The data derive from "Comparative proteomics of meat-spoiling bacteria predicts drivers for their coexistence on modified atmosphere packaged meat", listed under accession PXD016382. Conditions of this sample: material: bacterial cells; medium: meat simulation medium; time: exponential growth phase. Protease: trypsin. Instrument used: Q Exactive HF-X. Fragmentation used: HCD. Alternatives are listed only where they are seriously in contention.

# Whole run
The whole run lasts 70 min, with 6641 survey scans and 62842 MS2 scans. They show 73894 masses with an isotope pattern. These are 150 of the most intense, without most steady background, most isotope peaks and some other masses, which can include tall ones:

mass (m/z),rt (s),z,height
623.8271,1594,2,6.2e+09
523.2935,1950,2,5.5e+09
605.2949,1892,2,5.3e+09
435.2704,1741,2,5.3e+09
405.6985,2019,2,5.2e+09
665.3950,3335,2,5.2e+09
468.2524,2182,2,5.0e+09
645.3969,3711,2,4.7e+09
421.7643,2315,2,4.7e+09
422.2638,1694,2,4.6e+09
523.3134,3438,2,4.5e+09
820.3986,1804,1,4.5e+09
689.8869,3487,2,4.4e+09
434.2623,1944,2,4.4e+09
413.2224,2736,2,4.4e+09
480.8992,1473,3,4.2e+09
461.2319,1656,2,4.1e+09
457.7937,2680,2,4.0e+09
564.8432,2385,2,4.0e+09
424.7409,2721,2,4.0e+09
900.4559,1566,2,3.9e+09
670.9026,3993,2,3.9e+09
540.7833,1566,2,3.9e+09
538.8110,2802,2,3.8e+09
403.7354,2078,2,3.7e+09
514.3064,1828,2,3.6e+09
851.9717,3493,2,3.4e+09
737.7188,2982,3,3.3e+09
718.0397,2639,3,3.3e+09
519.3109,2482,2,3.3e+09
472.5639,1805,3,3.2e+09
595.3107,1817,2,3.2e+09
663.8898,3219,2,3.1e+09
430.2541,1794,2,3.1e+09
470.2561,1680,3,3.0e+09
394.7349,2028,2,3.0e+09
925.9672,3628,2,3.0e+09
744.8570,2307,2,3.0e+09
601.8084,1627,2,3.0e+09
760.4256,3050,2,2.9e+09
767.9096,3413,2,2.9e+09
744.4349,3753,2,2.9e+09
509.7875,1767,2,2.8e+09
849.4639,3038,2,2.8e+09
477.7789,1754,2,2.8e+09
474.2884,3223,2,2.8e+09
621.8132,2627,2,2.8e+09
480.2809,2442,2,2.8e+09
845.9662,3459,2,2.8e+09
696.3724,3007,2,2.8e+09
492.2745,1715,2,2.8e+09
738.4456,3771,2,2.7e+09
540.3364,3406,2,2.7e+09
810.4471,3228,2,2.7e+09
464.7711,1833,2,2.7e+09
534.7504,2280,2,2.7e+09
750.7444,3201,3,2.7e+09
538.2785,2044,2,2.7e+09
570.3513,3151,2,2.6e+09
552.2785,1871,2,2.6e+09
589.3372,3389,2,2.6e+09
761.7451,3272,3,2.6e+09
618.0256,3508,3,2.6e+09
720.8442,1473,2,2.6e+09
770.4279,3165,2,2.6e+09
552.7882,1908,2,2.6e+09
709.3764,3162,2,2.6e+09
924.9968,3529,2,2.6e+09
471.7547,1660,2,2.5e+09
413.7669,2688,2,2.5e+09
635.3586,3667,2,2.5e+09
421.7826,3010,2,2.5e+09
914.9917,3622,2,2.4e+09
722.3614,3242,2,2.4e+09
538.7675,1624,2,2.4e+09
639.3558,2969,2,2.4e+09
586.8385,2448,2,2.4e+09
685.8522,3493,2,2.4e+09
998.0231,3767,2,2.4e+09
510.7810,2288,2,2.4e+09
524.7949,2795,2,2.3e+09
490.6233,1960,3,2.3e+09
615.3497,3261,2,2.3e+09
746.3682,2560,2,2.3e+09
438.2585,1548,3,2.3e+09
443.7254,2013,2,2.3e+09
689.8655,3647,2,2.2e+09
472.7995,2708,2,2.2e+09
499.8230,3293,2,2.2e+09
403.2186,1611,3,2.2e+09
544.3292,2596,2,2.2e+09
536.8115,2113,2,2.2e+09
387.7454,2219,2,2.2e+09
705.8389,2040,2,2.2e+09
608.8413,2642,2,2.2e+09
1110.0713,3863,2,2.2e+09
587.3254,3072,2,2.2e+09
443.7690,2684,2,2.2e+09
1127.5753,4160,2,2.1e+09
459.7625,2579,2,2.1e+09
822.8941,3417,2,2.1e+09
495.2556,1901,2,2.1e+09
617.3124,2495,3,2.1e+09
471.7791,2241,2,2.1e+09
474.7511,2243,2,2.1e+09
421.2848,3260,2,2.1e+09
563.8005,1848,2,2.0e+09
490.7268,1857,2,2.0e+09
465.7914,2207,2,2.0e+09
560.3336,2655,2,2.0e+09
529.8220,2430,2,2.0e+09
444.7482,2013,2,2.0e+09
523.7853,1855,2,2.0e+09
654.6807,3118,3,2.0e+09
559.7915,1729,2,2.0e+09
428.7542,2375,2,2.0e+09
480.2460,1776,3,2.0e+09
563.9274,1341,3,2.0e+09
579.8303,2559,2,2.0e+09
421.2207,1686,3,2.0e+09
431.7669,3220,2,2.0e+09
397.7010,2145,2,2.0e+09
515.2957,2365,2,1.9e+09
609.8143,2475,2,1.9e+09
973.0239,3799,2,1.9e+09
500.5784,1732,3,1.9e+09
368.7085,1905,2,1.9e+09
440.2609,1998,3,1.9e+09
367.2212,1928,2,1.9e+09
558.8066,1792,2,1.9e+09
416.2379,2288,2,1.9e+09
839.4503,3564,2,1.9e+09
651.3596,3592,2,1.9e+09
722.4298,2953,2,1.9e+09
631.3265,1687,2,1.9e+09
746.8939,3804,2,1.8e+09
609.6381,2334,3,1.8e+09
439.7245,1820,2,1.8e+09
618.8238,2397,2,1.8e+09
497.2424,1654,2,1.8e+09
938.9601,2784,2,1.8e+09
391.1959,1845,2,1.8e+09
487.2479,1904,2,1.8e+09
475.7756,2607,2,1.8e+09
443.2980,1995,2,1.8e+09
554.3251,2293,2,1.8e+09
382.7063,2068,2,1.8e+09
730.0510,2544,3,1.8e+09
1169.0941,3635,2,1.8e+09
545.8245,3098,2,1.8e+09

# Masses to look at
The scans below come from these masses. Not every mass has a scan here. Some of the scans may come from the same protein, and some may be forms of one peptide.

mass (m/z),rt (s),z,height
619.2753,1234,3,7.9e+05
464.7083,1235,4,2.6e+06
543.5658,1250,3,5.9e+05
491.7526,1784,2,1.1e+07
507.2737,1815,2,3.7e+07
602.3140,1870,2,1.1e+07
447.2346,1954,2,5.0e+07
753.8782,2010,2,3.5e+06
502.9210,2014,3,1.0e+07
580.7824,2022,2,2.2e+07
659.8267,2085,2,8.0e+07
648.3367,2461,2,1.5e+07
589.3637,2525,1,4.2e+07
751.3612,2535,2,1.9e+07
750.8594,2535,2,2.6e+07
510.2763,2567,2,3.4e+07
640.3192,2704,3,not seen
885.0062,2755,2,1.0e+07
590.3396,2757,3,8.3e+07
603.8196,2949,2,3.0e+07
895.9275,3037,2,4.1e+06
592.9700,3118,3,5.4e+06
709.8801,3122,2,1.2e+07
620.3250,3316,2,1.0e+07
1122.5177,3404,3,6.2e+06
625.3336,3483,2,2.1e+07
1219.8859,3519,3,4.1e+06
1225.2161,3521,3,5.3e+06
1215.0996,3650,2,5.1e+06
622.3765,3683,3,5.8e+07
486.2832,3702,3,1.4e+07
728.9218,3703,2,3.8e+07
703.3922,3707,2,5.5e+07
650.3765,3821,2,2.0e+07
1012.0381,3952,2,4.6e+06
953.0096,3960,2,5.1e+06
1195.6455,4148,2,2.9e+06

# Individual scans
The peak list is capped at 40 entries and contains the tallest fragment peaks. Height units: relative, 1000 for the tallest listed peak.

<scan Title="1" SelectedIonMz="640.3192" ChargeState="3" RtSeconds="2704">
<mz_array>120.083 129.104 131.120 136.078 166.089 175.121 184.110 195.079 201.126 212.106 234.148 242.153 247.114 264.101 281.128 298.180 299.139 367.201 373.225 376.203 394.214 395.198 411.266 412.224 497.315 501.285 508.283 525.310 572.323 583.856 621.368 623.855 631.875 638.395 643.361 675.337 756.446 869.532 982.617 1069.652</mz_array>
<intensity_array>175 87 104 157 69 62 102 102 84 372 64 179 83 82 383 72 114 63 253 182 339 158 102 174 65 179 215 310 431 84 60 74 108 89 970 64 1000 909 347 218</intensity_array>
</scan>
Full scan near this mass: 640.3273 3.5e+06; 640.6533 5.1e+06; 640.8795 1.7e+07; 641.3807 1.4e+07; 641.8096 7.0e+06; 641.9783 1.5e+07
ID: KTQQN[Deamidated]SYFFVVENGEK (30%) or KTQQNSYFFVVEN[Deamidated]GEK (15%) or KTQQ[Deamidated]NSYFFVVENGEK (5%) or KTQ[Deamidated]QNSYFFVVENGEK (5%)
Protein: isochorismate synthase (RAK27_10685, A0AAW9JWX6), if the peptide is right
Annotated peaks (first sequence):
imm(F) 120.083
imm(Y) 136.078
y6 675.337

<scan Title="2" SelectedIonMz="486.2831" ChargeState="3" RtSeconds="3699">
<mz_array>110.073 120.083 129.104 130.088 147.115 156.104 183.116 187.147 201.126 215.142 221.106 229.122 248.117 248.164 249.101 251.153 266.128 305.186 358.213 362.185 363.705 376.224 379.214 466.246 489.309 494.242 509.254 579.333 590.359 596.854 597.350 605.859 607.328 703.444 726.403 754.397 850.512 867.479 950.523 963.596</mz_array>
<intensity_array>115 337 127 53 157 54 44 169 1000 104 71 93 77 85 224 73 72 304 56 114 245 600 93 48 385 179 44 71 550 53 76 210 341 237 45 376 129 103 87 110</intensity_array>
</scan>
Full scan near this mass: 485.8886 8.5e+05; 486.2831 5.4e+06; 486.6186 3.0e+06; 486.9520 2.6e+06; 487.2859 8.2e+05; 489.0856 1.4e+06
ID: DIQHLFLTLAGTK (99%)
Protein: isochorismate synthase (RAK27_10685, A0AAW9JWX6)
Annotated peaks:
imm(H) 110.073
imm(F) 120.083
y1-H2O 129.104
y1-NH3 130.088
y1 147.115
internal-LT-CO 187.147
a2 201.126
internal-LT 215.142
b2 229.122
y2 248.164
internal-HL 251.153
internal-QH 266.128
y3 305.186
y4-H2O 358.213
y4 376.224
internal-IQH 379.214
a4 466.246
y5 489.309
b4 494.242
a5 579.333
y6 590.359
y11-H2O++ 605.859
b5 607.328
y7 703.444
a6 726.403
b6 754.397
y8 850.512
b7 867.479
b8-H2O 950.523
y9 963.596

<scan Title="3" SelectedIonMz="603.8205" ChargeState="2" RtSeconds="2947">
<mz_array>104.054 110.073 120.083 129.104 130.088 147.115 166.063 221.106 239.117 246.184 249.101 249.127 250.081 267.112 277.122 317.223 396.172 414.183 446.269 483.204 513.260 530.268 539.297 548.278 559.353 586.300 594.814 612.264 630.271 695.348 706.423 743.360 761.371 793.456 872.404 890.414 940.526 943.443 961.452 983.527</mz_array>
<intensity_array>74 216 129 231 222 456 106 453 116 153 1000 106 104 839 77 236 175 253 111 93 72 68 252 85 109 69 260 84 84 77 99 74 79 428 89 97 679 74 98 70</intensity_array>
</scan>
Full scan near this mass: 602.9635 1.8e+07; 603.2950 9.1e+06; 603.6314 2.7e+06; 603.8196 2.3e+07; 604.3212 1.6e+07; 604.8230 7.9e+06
ID: EHFSFLEAVK (99%)
Protein: isochorismate synthase (RAK27_10685, A0AAW9JWX6)
Annotated peaks:
imm(H) 110.073
imm(F) 120.083
y1-H2O 129.104
y1-NH3 130.088
y1 147.115
a2 239.117
y2 246.184
b2-H2O 249.101
b2 267.112
y3 317.223
b3-H2O 396.172
b3 414.183
y4 446.269
b4-H2O 483.204
y9++ 539.297
y5 559.353
prec-H2O++ 594.814
b5-H2O 630.271
y6 706.423
b6-H2O 743.360
b6 761.371
y7 793.456
b7-H2O 872.404
b7 890.414
y8 940.526
b8-H2O 943.443
b8 961.452

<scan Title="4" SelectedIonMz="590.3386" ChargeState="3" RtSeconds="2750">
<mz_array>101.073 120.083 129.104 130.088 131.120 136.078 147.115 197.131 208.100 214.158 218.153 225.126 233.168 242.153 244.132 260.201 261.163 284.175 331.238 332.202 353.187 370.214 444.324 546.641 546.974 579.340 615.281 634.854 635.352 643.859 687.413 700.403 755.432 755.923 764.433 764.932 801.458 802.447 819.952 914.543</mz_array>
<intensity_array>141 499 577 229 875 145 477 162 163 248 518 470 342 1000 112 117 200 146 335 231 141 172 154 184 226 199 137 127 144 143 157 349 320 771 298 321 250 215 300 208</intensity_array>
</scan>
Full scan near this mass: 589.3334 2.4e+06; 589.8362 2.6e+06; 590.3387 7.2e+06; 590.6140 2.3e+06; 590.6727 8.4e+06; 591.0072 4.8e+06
ID: LQQLEDKLNNELLAK (99%)
Protein: Alpha-1-antiproteinase (SERPINA1, P34955, Bos taurus), a common contaminant
Annotated peaks:
imm(Q) 101.073
y1-H2O 129.104
y1-NH3 130.088
y1 147.115
a2 214.158
y2 218.153
b2-NH3 225.126
b2 242.153
internal-DK 244.132
y3 331.238
b3-NH3 353.187
b3 370.214
y4 444.324
y10++ 579.340
y11-H2O++ 634.854
y11-NH3++ 635.352
y11++ 643.859
y6 687.413
y12++ 700.403
y13-H2O++ 755.432
y13-NH3++ 755.923
y13++ 764.433
y13++ isotope 764.932
y7 801.458
y14-NH3++ 819.952
y8 914.543

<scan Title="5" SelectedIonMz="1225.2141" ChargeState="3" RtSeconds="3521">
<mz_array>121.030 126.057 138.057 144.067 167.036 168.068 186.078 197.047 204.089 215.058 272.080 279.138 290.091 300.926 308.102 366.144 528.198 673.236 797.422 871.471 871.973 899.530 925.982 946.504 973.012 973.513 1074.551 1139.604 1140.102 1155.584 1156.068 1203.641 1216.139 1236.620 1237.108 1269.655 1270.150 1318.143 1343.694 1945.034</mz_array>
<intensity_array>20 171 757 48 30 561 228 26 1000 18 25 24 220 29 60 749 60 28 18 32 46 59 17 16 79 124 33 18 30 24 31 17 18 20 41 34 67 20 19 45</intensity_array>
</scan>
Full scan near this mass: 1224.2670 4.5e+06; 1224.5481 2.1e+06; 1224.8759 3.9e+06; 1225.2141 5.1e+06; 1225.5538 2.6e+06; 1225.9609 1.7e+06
ID: no peptide assigned

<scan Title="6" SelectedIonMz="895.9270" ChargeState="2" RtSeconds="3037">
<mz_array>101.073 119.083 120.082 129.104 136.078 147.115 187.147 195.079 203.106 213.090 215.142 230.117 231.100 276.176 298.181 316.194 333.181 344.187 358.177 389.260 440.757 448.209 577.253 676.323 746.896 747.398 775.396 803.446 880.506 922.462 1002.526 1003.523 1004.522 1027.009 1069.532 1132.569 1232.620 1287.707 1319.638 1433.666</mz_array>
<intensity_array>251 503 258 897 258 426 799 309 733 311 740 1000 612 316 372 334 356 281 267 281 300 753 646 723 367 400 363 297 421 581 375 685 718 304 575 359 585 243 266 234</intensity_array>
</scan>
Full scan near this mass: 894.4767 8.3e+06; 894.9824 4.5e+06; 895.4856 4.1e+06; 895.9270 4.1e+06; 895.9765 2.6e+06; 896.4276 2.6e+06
ID: TQQNSYFFVVEN[Deamidated]GEK (99%)
Protein: isochorismate synthase (RAK27_10685, A0AAW9JWX6)
Annotated peaks:
imm(Q) 101.073
imm(F) 120.082
y1-H2O 129.104
imm(Y) 136.078
y1 147.115
b2-NH3 213.090
b2 230.117
y3 333.181
b3 358.177
y4 448.209
y5 577.253
y6 676.323
y7 775.396
y8 922.462
y9 1069.532
y11 1319.638
y12 1433.666

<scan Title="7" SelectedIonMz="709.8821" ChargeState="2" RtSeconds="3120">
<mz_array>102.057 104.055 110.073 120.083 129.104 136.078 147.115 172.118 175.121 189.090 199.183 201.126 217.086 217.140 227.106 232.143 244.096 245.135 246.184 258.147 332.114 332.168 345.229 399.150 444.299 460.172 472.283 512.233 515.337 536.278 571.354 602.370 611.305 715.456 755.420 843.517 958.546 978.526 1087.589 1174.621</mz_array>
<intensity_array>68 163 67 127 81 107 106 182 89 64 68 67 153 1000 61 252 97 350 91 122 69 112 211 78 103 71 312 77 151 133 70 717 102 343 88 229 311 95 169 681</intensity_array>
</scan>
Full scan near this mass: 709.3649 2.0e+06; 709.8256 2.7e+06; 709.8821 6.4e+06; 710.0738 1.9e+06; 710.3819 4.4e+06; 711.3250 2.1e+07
ID: MLSEDQISAVIGR (99%)
Protein: Diguanylate cyclase (RAK27_11110, A0AAW9K4U4)
Annotated peaks:
imm(E) 102.057
imm(M) 104.055
y1 175.121
internal-SE-CO 189.090
internal-LS 201.126
internal-SE 217.086
a2 217.140
y2 232.143
internal-DQ 244.096
b2 245.135
internal-SAV 258.147
internal-SED 332.114
b3 332.168
y3 345.229
y4 444.299
internal-SEDQ 460.172
y5 515.337
y6 602.370
y7 715.456
y8 843.517
y9 958.546
y10 1087.589
y11 1174.621

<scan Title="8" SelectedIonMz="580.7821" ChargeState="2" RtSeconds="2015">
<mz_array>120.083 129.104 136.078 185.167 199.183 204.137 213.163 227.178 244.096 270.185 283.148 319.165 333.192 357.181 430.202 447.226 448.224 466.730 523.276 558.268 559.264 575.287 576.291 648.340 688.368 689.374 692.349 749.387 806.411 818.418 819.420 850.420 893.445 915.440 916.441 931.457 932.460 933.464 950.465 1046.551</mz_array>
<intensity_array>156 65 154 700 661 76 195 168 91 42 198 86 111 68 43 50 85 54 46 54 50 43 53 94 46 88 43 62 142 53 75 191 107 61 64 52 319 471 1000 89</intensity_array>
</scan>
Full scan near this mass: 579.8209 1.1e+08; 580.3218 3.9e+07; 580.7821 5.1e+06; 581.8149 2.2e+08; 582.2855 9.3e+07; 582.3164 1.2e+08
ID: FYSAC[Carbamidomethyl]VAGSAK (60%)
Protein: isochorismate synthase (RAK27_10685, A0AAW9JWX6), if the peptide is right
Annotated peaks:
imm(F) 120.083
imm(Y) 136.078
a2 283.148
y7 692.349
y9 850.420

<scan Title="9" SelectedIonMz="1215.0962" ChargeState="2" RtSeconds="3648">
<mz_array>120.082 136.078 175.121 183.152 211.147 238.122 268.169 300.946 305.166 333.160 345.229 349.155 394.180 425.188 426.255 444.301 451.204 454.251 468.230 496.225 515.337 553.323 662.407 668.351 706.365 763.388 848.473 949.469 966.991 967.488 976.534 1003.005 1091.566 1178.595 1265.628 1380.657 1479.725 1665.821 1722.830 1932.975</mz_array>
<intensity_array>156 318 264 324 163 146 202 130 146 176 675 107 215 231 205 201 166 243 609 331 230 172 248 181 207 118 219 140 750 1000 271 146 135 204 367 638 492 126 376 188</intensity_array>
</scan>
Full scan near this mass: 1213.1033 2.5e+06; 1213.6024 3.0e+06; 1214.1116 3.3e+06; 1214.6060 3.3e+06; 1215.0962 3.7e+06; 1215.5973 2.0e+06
ID: GFYGAPIGWVDSSDQGEFAVGIR at M+1 (99%)
Protein: isochorismate synthase (RAK27_10685, A0AAW9JWX6)
Annotated peaks:
imm(F) 120.082
imm(Y) 136.078
y1 175.121
internal-PI-CO 183.152
internal-PI 211.147
internal-PIG 268.169
y3 345.229
b4 425.188
y4 444.301
internal-PIGW 454.251
a5 468.230
b5 496.225
y5 515.337
internal-PIGWV 553.323
y6 662.407
internal-PIGWVD 668.351
b7 706.365
b8 763.388
y8 848.473
b9 949.469
y18++ 966.991
y18++ isotope 967.488
y9 976.534
y10 1091.566
y11 1178.595
y12 1265.628
y13 1380.657
y14 1479.725
y15 1665.821
y16 1722.830
y18 1932.975

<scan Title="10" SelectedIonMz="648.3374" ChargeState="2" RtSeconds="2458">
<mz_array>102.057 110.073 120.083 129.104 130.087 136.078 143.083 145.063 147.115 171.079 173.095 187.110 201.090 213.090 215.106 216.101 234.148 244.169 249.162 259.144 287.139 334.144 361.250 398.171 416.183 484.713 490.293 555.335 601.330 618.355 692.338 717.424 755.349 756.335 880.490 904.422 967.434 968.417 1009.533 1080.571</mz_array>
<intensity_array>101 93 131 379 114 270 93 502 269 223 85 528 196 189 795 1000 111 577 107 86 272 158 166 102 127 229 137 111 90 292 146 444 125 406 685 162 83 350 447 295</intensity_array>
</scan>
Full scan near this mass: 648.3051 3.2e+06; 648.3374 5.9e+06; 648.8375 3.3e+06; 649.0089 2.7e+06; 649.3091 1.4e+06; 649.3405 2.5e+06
ID: SGAAEYVQETIK (99%)
Protein: Diguanylate cyclase (RAK27_11110, A0AAW9K4U4)
Annotated peaks:
imm(E) 102.057
y1-H2O 129.104
y1-NH3 130.087
imm(Y) 136.078
internal-AA 143.083
b2 145.063
y1 147.115
internal-AE-CO 173.095
internal-AE 201.090
b3 216.101
a4 259.144
b4 287.139
y3 361.250
b5-H2O 398.171
b5 416.183
y4 490.293
y5-NH3 601.330
y5 618.355
y6 717.424
y7 880.490
y8 1009.533
y9 1080.571

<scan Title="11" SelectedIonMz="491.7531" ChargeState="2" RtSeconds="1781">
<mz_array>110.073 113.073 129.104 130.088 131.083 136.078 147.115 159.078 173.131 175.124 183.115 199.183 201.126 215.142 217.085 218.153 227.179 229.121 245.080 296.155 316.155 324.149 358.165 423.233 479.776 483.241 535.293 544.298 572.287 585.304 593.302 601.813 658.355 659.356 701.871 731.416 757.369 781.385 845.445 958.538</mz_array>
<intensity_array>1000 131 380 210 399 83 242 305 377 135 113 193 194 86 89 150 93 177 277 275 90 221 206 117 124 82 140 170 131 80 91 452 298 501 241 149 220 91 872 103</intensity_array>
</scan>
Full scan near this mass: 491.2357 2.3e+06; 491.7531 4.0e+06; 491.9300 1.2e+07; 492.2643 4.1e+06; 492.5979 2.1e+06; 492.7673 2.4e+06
ID: HWNELQR (60%)
Protein: Diguanylate cyclase (RAK27_11110, A0AAW9K4U4), if the peptide is right
Annotated peaks:
imm(H) 110.073
a2 296.155
b2 324.149
prec-NH3++ 483.241
y5 659.356

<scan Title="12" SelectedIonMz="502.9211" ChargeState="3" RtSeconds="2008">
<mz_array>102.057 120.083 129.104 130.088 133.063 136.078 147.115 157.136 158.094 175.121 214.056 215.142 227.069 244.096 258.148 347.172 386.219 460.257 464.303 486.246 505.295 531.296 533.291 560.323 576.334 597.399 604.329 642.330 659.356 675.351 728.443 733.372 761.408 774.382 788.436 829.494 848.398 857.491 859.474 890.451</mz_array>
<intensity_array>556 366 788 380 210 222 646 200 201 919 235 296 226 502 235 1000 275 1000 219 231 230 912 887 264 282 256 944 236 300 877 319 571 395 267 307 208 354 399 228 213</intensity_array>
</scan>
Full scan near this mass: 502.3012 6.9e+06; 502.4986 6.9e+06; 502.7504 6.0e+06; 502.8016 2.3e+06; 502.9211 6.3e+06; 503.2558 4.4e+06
ID: RGATFAEDQAIGDR (99%)
Protein: isochorismate synthase (RAK27_10685, A0AAW9JWX6)
Annotated peaks:
imm(E) 102.057
imm(F) 120.083
y1-NH3 158.094
y1 175.121
internal-DQ 244.096
y3 347.172
b4 386.219
y4 460.257
a5 505.295
y5 531.296
b5 533.291
a6 576.334
b6 604.329
y6-NH3 642.330
y6 659.356
b7 733.372
y7 774.382
b8 848.398

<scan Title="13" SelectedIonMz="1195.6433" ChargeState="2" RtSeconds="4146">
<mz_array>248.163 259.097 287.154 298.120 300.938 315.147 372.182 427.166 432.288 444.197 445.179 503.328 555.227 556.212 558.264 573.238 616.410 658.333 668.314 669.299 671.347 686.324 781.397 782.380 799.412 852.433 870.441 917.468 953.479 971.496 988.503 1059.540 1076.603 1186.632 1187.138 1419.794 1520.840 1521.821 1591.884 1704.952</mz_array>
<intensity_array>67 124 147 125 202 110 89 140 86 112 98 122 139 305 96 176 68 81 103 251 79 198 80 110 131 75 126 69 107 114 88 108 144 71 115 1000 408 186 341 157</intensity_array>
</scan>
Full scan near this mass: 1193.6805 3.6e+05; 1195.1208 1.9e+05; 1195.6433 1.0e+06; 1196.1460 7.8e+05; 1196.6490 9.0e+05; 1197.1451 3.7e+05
ID: QWEELLATPFVTETEIAAITK (99%)
Protein: isochorismate synthase (RAK27_10685, A0AAW9JWX6)
Annotated peaks:
y2 248.163
internal-EE 259.097
a2 287.154
b2-NH3 298.120
b2 315.147
internal-EEL 372.182
b3-NH3 427.166
y4 432.288
b3 444.197
internal-WEE 445.179
y5 503.328
b4-H2O 555.227
b4-NH3 556.212
internal-WEEL 558.264
b4 573.238
y6 616.410
a5 658.333
b5-H2O 668.314
b5-NH3 669.299
b5 686.324
b6-H2O 781.397
b6-NH3 782.380
b6 799.412
b7-H2O 852.433
b7 870.441
b8-H2O 953.479
b8 971.496
y10 1076.603
prec-H2O++ 1186.632
prec-NH3++ 1187.138
y13 1419.794
y14 1520.840
y15 1591.884
y16 1704.952

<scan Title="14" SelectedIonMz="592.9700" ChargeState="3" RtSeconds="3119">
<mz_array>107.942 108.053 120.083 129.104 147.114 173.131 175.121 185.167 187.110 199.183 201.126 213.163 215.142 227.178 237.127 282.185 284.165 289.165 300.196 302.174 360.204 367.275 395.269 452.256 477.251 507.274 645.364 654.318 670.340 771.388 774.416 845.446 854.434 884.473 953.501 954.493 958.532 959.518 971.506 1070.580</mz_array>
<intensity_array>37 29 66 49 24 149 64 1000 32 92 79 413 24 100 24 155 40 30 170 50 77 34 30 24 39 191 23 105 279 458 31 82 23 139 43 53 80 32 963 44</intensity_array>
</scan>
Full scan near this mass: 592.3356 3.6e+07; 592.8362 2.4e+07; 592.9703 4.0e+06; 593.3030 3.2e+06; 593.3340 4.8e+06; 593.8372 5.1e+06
ID: IKEFFEESISDFSAK (90%)
Protein: Diguanylate cyclase (RAK27_11110, A0AAW9K4U4)
Annotated peaks:
imm(F) 120.083
y1-H2O 129.104
y1 147.114
y2-NH3 201.126
y4 452.256
y6 654.318
y8 854.434

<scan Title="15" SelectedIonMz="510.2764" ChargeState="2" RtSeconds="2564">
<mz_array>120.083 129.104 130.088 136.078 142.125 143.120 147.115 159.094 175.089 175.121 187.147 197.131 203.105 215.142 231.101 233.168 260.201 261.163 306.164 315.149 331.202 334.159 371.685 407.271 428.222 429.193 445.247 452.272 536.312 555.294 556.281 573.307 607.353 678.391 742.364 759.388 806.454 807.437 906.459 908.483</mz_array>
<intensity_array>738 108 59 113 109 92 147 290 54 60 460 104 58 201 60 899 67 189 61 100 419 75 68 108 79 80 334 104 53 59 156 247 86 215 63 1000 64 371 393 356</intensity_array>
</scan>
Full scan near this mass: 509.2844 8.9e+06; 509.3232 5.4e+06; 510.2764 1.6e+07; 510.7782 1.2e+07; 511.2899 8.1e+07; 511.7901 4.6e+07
ID: IFWQNPSK (99%)
Protein: isochorismate synthase (RAK27_10685, A0AAW9JWX6)
Annotated peaks:
imm(F) 120.083
y1-H2O 129.104
y1-NH3 130.088
y1 147.115
imm(W) 159.094
a2 233.168
b2 261.163
internal-FW-CO 306.164
internal-WQ 315.149
y3 331.202
internal-FW 334.159
y6-NH3++ 371.685
y4-NH3 428.222
internal-WQN 429.193
y4 445.247
y5-H2O 555.294
y5-NH3 556.281
y5 573.307
y6-NH3 742.364
y6 759.388
y7 906.459

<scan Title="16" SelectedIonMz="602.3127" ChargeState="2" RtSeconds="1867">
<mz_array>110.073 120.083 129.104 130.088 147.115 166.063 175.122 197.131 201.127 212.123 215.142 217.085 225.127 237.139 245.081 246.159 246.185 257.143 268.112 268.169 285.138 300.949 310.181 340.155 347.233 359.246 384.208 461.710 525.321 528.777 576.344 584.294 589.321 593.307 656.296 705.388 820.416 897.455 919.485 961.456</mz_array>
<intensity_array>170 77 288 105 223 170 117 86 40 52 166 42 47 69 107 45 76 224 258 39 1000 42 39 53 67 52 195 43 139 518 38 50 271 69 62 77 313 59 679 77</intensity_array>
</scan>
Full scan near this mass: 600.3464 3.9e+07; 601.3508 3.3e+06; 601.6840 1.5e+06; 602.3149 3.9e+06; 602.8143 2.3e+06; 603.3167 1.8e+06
ID: FHVDEQTTVK (99%)
Protein: Alpha-1-antiproteinase (SERPINA1, P34955, Bos taurus), a common contaminant
Annotated peaks:
imm(H) 110.073
imm(F) 120.083
y1-H2O 129.104
y1-NH3 130.088
y1 147.115
internal-TV 201.127
internal-DE-CO 217.085
internal-HV 237.139
internal-DE 245.081
y2 246.185
a2 257.143
b2 285.138
y3 347.233
b3 384.208
y9++ 528.777
y5 576.344
prec-H2O++ 593.307
y6 705.388
y7 820.416
y8 919.485

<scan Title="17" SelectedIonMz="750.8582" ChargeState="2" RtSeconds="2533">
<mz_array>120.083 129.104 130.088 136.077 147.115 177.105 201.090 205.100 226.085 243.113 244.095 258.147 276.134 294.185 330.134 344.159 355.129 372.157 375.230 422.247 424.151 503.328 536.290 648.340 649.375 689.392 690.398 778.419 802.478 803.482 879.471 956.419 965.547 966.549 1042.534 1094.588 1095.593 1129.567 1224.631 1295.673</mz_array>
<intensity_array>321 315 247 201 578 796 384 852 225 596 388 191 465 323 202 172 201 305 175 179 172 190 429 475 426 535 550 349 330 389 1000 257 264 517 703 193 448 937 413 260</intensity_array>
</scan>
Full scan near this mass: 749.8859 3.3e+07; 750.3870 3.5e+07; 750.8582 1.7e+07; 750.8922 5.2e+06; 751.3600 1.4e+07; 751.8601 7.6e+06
ID: AGNESYTELNQFK (90%)
Protein: isochorismate synthase (RAK27_10685, A0AAW9JWX6)
Annotated peaks:
imm(F) 120.083
y1-H2O 129.104
y1-NH3 130.088
imm(Y) 136.077
y1 147.115
b3-NH3 226.085
b3 243.113
internal-NE 244.095
y2 294.185
a4 344.159
b4-NH3 355.129
b4 372.157
y3 422.247
y4 536.290
y5 649.375
y6 778.419
y7 879.471
y8 1042.534
y9 1129.567
Likely interfering peptide: GFAEEYLGEKVEK (2+), giving b2 205.100, y3 375.230, y4 503.328, y6 689.392, y7 802.478, y8 965.547, y9 1094.588

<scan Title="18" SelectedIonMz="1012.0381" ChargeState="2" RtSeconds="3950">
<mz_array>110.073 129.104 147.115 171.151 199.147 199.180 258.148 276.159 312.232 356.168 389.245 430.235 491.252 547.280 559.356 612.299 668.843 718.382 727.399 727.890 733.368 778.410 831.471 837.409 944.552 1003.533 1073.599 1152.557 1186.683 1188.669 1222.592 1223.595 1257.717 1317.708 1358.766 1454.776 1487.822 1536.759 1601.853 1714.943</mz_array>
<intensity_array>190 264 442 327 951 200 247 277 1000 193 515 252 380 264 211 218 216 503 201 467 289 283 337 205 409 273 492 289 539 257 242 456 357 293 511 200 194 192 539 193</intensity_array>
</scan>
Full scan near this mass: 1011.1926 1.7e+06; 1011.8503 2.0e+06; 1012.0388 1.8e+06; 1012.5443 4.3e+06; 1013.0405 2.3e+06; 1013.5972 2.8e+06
ID: [Gln->pyro-Glu]-QMLLTHETDVAIEAVLEK (90%)
Protein: isochorismate synthase (RAK27_10685, A0AAW9JWX6)
Annotated peaks:
imm(H) 110.073
y1-H2O 129.104
y1 147.115
y2-H2O 258.148
y2 276.159
b3 356.168
y3 389.245
y5 559.356
y13-H2O++ 718.382
prec-NH3++ 1003.533
b11 1222.592

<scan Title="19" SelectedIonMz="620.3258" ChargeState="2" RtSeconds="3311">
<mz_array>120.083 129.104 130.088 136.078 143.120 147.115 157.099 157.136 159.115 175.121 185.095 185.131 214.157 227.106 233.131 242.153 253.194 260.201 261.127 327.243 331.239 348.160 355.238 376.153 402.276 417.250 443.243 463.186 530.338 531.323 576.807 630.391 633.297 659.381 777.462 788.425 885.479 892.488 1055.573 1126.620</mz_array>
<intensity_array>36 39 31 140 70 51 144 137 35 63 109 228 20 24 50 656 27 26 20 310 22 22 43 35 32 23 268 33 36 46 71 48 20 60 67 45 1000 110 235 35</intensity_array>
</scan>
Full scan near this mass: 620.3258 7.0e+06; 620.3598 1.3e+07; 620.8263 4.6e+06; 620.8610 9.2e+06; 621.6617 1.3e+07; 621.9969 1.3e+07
ID: SPYDFVEAAIK (99%)
Protein: Diguanylate cyclase (RAK27_11110, A0AAW9K4U4)
Annotated peaks:
imm(F) 120.083
y1-H2O 129.104
y1-NH3 130.088
imm(Y) 136.078
y1 147.115
a2 157.099
b2 185.095
y2 260.201
y3 331.239
b3 348.160
internal-PYD 376.153
y4 402.276
b4 463.186
y5 531.323
y10++ 576.807
y6 630.391
y7 777.462
y8 892.488
Likely interfering peptide: LAGLPEELLER (2+), giving y1 175.121, b2 185.131, b3 242.153, b4 355.238, y3 417.250, y4 530.338, y5 659.381, y6 788.425, y7 885.479, y10 1126.620

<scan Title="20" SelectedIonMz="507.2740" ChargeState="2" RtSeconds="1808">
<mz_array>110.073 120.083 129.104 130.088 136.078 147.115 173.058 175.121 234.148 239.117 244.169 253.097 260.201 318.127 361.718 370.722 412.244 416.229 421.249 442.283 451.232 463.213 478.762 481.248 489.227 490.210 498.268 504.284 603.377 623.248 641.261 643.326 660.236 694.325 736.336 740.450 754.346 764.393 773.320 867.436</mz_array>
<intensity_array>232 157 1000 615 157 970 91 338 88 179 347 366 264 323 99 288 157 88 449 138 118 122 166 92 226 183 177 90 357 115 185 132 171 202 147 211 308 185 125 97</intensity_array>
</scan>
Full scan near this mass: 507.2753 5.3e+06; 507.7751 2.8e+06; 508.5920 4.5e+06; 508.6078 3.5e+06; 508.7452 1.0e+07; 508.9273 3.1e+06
ID: GN[Deamidated]THTEILK (99%)
Protein: Alpha-1-antiproteinase (SERPINA1, P34955, Bos taurus), a common contaminant
Annotated peaks:
imm(H) 110.073
y1-H2O 129.104
y1-NH3 130.088
y1 147.115
b2 173.058
internal-TH 239.117
y2 260.201
y6-H2O++ 361.718
y6++ 370.722
y7-H2O++ 412.244
y7++ 421.249
y8++ 478.762
internal-HTEI 481.248
prec-H2O++ 498.268
y5 603.377
b6-H2O 623.248
b6 641.261
b7-H2O 736.336
b7 754.346
b8 867.436

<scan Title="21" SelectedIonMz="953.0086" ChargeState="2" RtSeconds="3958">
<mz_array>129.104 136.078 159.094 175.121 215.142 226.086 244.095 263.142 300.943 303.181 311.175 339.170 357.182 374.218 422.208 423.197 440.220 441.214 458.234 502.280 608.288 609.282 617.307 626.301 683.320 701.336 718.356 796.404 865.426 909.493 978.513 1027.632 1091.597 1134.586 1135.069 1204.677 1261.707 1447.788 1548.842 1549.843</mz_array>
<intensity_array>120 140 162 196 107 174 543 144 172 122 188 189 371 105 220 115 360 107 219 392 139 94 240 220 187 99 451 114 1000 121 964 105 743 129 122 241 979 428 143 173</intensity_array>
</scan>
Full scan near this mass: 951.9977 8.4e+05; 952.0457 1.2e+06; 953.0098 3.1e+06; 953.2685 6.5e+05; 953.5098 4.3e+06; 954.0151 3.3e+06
ID: ENLTWGLLLFTDQAGAR (99%)
Protein: Diguanylate cyclase (RAK27_11110, A0AAW9K4U4)
Annotated peaks:
imm(W) 159.094
y1 175.121
internal-LT 215.142
b2-H2O 226.086
b2 244.095
y3 303.181
b3-H2O 339.170
b3 357.182
y4 374.218
b4-H2O 440.220
b4 458.234
y5 502.280
y6 617.307
b5-H2O 626.301
b6-H2O 683.320
b6 701.336
y7 718.356
b7-H2O 796.404
y8 865.426
b8-H2O 909.493
y9 978.513
y10 1091.597
y11 1204.677
y12 1261.707
y13 1447.788
y14 1548.842
y14 isotope 1549.843

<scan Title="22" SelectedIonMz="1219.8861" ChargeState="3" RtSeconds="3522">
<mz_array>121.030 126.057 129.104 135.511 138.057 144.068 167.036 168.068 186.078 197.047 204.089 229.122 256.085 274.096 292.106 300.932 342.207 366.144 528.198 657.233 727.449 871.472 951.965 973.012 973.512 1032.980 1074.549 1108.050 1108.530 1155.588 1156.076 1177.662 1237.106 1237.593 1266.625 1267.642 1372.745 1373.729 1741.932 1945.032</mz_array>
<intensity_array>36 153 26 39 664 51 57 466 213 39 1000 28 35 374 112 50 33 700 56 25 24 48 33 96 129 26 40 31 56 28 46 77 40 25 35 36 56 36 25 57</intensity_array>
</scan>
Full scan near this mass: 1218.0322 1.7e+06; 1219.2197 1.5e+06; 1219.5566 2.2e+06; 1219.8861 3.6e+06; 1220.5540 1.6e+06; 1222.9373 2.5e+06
ID: unassigned

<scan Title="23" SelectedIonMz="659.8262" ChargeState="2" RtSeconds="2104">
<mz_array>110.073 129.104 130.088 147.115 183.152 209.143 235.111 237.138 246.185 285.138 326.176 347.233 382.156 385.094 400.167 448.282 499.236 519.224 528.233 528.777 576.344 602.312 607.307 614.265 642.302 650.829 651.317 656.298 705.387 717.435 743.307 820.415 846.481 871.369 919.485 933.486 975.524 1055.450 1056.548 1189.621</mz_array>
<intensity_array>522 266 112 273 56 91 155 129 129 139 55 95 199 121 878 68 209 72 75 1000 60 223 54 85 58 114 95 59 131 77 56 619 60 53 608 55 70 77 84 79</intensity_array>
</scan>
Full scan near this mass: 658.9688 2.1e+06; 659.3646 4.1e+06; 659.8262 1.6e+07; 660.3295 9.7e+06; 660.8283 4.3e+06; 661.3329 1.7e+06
Relative to scan 16, this peptide measures about 115.03 Da heavier. Recurring here: that scan's y1, y2, y3, y5, y6, y7, y8 and y9++. Moved by the same mass: scan 16's b2 to 400.167 (b3 here), b3 to 499.236 (b4 here).
ID: DFHVDEQTTVK (99%)
Protein: Alpha-1-antiproteinase (SERPINA1, P34955, Bos taurus), a common contaminant
Annotated peaks:
imm(H) 110.073
y1-H2O 129.104
y1-NH3 130.088
y1 147.115
internal-HV-CO 209.143
a2 235.111
internal-HV 237.138
y2 246.185
internal-FH 285.138
y3 347.233
b3-H2O 382.156
b3 400.167
y4 448.282
b4 499.236
b9-H2O++ 528.233
y9++ 528.777
y5 576.344
y10++ 602.312
b5 614.265
prec-NH3++ 651.317
y6 705.387
b6 743.307
y7 820.415
b7 871.369
y8 919.485
b9-H2O 1055.450
y9 1056.548
Likely interfering peptide: KDVEEGTILASR (2+), giving y7 717.435, y8 846.481, y9 975.524, y11 1189.621

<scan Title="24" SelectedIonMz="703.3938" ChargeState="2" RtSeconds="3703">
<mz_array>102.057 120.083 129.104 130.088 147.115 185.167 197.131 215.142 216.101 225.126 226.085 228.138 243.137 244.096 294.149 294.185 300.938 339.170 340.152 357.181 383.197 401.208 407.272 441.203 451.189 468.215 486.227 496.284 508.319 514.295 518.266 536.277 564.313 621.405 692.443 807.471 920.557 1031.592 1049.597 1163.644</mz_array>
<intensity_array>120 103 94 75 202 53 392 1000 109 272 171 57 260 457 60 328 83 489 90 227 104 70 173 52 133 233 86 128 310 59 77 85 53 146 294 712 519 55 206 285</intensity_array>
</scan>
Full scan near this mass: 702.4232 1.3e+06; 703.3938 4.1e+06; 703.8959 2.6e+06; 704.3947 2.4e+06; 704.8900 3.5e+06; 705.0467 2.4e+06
ID: ELNELDALTLFK (99%)
Protein: isochorismate synthase (RAK27_10685, A0AAW9JWX6)
Annotated peaks:
a1 102.057
imm(F) 120.083
y1-H2O 129.104
y1-NH3 130.088
y1 147.115
a2 215.142
internal-NE-CO 216.101
b2-H2O 225.126
internal-NE-H2O 226.085
internal-LN 228.138
b2 243.137
internal-NE 244.096
y2 294.185
b3-H2O 339.170
b3-NH3 340.152
b3 357.181
internal-DALT 401.208
y3 407.272
b4-H2O 468.215
b4 486.227
y4 508.319
y5 621.405
y6 692.443
y7 807.471
y8 920.557
y9-H2O 1031.592
y9 1049.597
y10 1163.644

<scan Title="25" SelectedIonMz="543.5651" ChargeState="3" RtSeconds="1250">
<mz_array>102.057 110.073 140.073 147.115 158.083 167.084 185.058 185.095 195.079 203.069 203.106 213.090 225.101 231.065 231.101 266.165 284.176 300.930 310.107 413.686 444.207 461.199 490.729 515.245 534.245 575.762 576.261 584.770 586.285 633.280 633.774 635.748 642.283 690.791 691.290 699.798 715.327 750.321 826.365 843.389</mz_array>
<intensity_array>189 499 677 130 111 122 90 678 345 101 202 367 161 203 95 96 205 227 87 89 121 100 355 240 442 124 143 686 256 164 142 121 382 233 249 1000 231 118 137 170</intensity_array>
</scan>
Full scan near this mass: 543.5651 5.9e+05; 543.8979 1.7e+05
ID: ETDDTSHQEAAC[Carbamidomethyl]HK (99%)
Protein: Alpha-1-antiproteinase (SERPINA1, P34955, Bos taurus), a common contaminant
Annotated peaks:
a1 102.057
imm(H) 110.073
y1 147.115
internal-DD-CO 203.069
a2 203.106
b2-H2O 213.090
internal-SH 225.101
internal-DD 231.065
b2 231.101
y2-H2O 266.165
y2 284.176
y7-NH3++ 413.686
y3 444.207
y8++ 490.729
y4 515.245
y9++ 534.245
y10-H2O++ 575.762
y10-NH3++ 576.261
y10++ 584.770
y5 586.285
y11-H2O++ 633.280
y11-NH3++ 633.774
y11++ 642.283
y12-H2O++ 690.791
y12-NH3++ 691.290
y12++ 699.798
y6 715.327
y13++ 750.321
y7-NH3 826.365
y7 843.389

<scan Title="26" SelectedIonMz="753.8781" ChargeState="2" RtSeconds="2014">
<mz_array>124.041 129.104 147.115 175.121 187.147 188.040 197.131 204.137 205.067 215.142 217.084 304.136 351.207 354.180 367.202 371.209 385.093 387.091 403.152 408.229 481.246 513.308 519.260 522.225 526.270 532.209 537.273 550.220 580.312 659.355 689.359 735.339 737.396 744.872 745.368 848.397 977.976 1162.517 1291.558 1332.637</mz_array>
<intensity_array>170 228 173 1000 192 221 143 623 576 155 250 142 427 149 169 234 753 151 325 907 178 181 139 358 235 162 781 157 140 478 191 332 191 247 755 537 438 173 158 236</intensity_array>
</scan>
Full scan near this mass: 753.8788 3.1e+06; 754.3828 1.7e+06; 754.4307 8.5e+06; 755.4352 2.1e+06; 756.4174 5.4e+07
Same neutral mass as scan 12, in a different charge state and at about the same time. Shared peaks include scan 12's b8, y1 and y6.
ID: RGATFAEDQAIGDR (60%)
Protein: isochorismate synthase (RAK27_10685, A0AAW9JWX6), if the peptide is right
Annotated peaks:
y1 175.121
y6 659.355
prec-H2O++ 744.872
prec-NH3++ 745.368
b8 848.397
b13 1332.637

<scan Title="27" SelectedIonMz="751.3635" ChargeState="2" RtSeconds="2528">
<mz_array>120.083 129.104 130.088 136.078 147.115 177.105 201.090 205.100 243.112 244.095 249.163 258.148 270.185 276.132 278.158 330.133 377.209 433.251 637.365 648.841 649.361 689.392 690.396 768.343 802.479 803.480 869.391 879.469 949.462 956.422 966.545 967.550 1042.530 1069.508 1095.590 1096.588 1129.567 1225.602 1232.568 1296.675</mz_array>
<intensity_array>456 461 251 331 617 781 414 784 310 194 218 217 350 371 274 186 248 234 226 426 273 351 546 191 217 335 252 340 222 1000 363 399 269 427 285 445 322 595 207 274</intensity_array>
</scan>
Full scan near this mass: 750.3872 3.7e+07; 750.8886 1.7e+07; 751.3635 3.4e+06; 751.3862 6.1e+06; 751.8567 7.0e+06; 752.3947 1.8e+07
ID: AGNESYTELNQFK at M+1 (98%)
Protein: isochorismate synthase (RAK27_10685, A0AAW9JWX6)
Annotated peaks:
imm(F) 120.083
y1-H2O 129.104
y1-NH3 130.088
imm(Y) 136.078
y1 147.115
b3 243.112
y7 879.469
y8 1042.530
y9 1129.567

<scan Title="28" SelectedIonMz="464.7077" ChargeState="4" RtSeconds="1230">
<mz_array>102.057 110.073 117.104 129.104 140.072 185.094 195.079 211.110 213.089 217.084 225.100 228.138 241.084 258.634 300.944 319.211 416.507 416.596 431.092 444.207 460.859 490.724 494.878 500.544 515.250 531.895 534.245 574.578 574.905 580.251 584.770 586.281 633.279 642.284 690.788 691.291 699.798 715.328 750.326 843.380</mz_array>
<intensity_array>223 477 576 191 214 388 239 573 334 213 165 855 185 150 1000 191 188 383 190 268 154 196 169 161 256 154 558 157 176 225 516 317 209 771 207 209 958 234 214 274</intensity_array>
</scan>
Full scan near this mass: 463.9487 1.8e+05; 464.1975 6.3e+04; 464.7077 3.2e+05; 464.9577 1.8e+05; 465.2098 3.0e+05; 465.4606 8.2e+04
Compared with scan 25, this peptide measures about 227.13 Da heavier. Recurring here: that scan's y6, y7, y8++, y9++, y10++, y11++, y12++ and y13++.
ID: VQETDDTSHQEAAC[Carbamidomethyl]HK (99%)
Protein: Alpha-1-antiproteinase (SERPINA1, P34955, Bos taurus), a common contaminant
Annotated peaks:
imm(E) 102.057
imm(H) 110.073
y1-H2O 129.104
b2-NH3 211.110
internal-TD 217.084
internal-SH 225.100
b2 228.138
y3 444.207
y8++ 490.724
y13+++ 500.544
y4 515.250
y9++ 534.245
y10++ 584.770
y5 586.281
y11-H2O++ 633.279
y11++ 642.284
y12-H2O++ 690.788
y12-NH3++ 691.291
y12++ 699.798
y6 715.328
y13++ 750.326
y7 843.380

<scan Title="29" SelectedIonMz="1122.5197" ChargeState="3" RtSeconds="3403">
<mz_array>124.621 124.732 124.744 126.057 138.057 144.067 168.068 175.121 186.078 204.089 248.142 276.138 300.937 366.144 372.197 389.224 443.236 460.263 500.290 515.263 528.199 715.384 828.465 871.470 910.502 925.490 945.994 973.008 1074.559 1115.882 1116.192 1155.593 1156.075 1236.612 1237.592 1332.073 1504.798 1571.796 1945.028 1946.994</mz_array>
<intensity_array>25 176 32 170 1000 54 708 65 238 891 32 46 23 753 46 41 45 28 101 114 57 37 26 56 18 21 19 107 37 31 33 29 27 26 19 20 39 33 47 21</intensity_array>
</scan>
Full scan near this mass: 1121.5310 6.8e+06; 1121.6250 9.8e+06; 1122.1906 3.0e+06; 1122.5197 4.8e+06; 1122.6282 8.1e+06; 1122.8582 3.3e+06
ID: not identified

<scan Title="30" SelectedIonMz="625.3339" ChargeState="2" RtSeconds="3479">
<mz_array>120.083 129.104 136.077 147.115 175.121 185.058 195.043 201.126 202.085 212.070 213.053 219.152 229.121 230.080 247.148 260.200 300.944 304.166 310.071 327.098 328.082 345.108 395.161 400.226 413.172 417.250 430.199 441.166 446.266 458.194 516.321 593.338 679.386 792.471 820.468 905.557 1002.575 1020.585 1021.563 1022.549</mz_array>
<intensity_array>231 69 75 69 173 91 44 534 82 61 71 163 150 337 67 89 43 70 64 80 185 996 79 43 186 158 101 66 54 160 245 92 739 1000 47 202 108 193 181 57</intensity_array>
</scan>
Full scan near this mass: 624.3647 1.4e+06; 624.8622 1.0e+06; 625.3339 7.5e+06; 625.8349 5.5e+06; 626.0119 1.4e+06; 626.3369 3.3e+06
ID: DNDILYVLER (99%)
Protein: Diguanylate cyclase (RAK27_11110, A0AAW9K4U4)
Annotated peaks:
imm(Y) 136.077
y1 175.121
internal-DI-CO 201.126
a2 202.085
b2-H2O 212.070
b2-NH3 213.053
internal-DI 229.121
b2 230.080
y2 304.166
b3-H2O 327.098
b3-NH3 328.082
b3 345.108
y3-NH3 400.226
y3 417.250
a4 430.199
b4-NH3 441.166
b4 458.194
y4 516.321
y5 679.386
y6 792.471
y7 905.557
y8-H2O 1002.575
y8 1020.585

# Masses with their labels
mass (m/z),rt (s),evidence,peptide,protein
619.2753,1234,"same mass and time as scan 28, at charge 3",VQETDDTSHQEAAC[Carbamidomethyl]HK,"SERPINA1 of Bos taurus, a contaminant"
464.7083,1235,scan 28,VQETDDTSHQEAAC[Carbamidomethyl]HK,"SERPINA1 of Bos taurus, a contaminant"
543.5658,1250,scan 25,ETDDTSHQEAAC[Carbamidomethyl]HK,"SERPINA1 of Bos taurus, a contaminant"
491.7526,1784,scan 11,HWNELQR (uncertain),"Diguanylate cyclase (A0AAW9K4U4), if the peptide is right"
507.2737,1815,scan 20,GN[Deamidated]THTEILK,"SERPINA1 of Bos taurus, a contaminant"
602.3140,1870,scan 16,FHVDEQTTVK,"SERPINA1 of Bos taurus, a contaminant"
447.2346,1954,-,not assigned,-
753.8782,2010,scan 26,RGATFAEDQAIGDR (uncertain),"isochorismate synthase (A0AAW9JWX6), if the peptide is right"
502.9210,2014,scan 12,RGATFAEDQAIGDR,isochorismate synthase (A0AAW9JWX6)
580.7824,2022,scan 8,FYSAC[Carbamidomethyl]VAGSAK (uncertain),"isochorismate synthase (A0AAW9JWX6), if the peptide is right"
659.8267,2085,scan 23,DFHVDEQTTVK,"SERPINA1 of Bos taurus, a contaminant"
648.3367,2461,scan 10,SGAAEYVQETIK,Diguanylate cyclase (A0AAW9K4U4)
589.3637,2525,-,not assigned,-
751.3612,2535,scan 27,AGNESYTELNQFK at M+1,isochorismate synthase (A0AAW9JWX6)
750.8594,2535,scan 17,AGNESYTELNQFK,isochorismate synthase (A0AAW9JWX6)
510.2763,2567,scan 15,IFWQNPSK,isochorismate synthase (A0AAW9JWX6)
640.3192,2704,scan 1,KTQQN[Deamidated]SYFFVVENGEK (only a guess),"isochorismate synthase (A0AAW9JWX6), if the peptide is right"
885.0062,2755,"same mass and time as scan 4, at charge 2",LQQLEDKLNNELLAK,"SERPINA1 of Bos taurus, a contaminant"
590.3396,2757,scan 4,LQQLEDKLNNELLAK,"SERPINA1 of Bos taurus, a contaminant"
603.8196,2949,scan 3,EHFSFLEAVK,isochorismate synthase (A0AAW9JWX6)
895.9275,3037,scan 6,TQQNSYFFVVEN[Deamidated]GEK,isochorismate synthase (A0AAW9JWX6)
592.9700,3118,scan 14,IKEFFEESISDFSAK,Diguanylate cyclase (A0AAW9K4U4)
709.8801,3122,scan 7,MLSEDQISAVIGR,Diguanylate cyclase (A0AAW9K4U4)
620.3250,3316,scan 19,SPYDFVEAAIK,Diguanylate cyclase (A0AAW9K4U4)
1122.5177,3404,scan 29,not assigned,-
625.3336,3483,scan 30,DNDILYVLER,Diguanylate cyclase (A0AAW9K4U4)
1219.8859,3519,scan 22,not assigned,-
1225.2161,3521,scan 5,not assigned,-
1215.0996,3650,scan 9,GFYGAPIGWVDSSDQGEFAVGIR at M+1,isochorismate synthase (A0AAW9JWX6)
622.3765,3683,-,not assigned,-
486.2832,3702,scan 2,DIQHLFLTLAGTK,isochorismate synthase (A0AAW9JWX6)
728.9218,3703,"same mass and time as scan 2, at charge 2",DIQHLFLTLAGTK,isochorismate synthase (A0AAW9JWX6)
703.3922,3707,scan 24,ELNELDALTLFK,isochorismate synthase (A0AAW9JWX6)
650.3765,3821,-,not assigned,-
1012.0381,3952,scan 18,[Gln->pyro-Glu]-QMLLTHETDVAIEAVLEK,isochorismate synthase (A0AAW9JWX6)
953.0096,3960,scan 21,ENLTWGLLLFTDQAGAR,Diguanylate cyclase (A0AAW9K4U4)
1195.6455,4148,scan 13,QWEELLATPFVTETEIAAITK,isochorismate synthase (A0AAW9JWX6)

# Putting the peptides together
- Scans 2, 3, 6, 9, 12, 13, 15, 17, 18, 24 and 27: 10 peptides of isochorismate synthase (RAK27_10685, A0AAW9JWX6). These scans cover residues 29-40, 51-58, 75-87, 168-188, 222-239, 243-257, 286-299, 341-353, 355-364 and 393-415 of its 462 residues. Scans 1, 8 and 26 may belong here too.
- Scans 4, 16, 20, 23, 25 and 28: 6 peptides of Alpha-1-antiproteinase (SERPINA1, P34955, Bos taurus), a common contaminant. These scans cover residues 32-47, 92-100, 229-239 and 282-296 of its 416 residues.
- Scans 7, 10, 14, 19, 21 and 30: 6 peptides of Diguanylate cyclase (RAK27_11110, A0AAW9K4U4). These scans cover residues 175-187, 198-224, 230-244 and 253-275 of its 281 residues. Scan 11 may belong here too.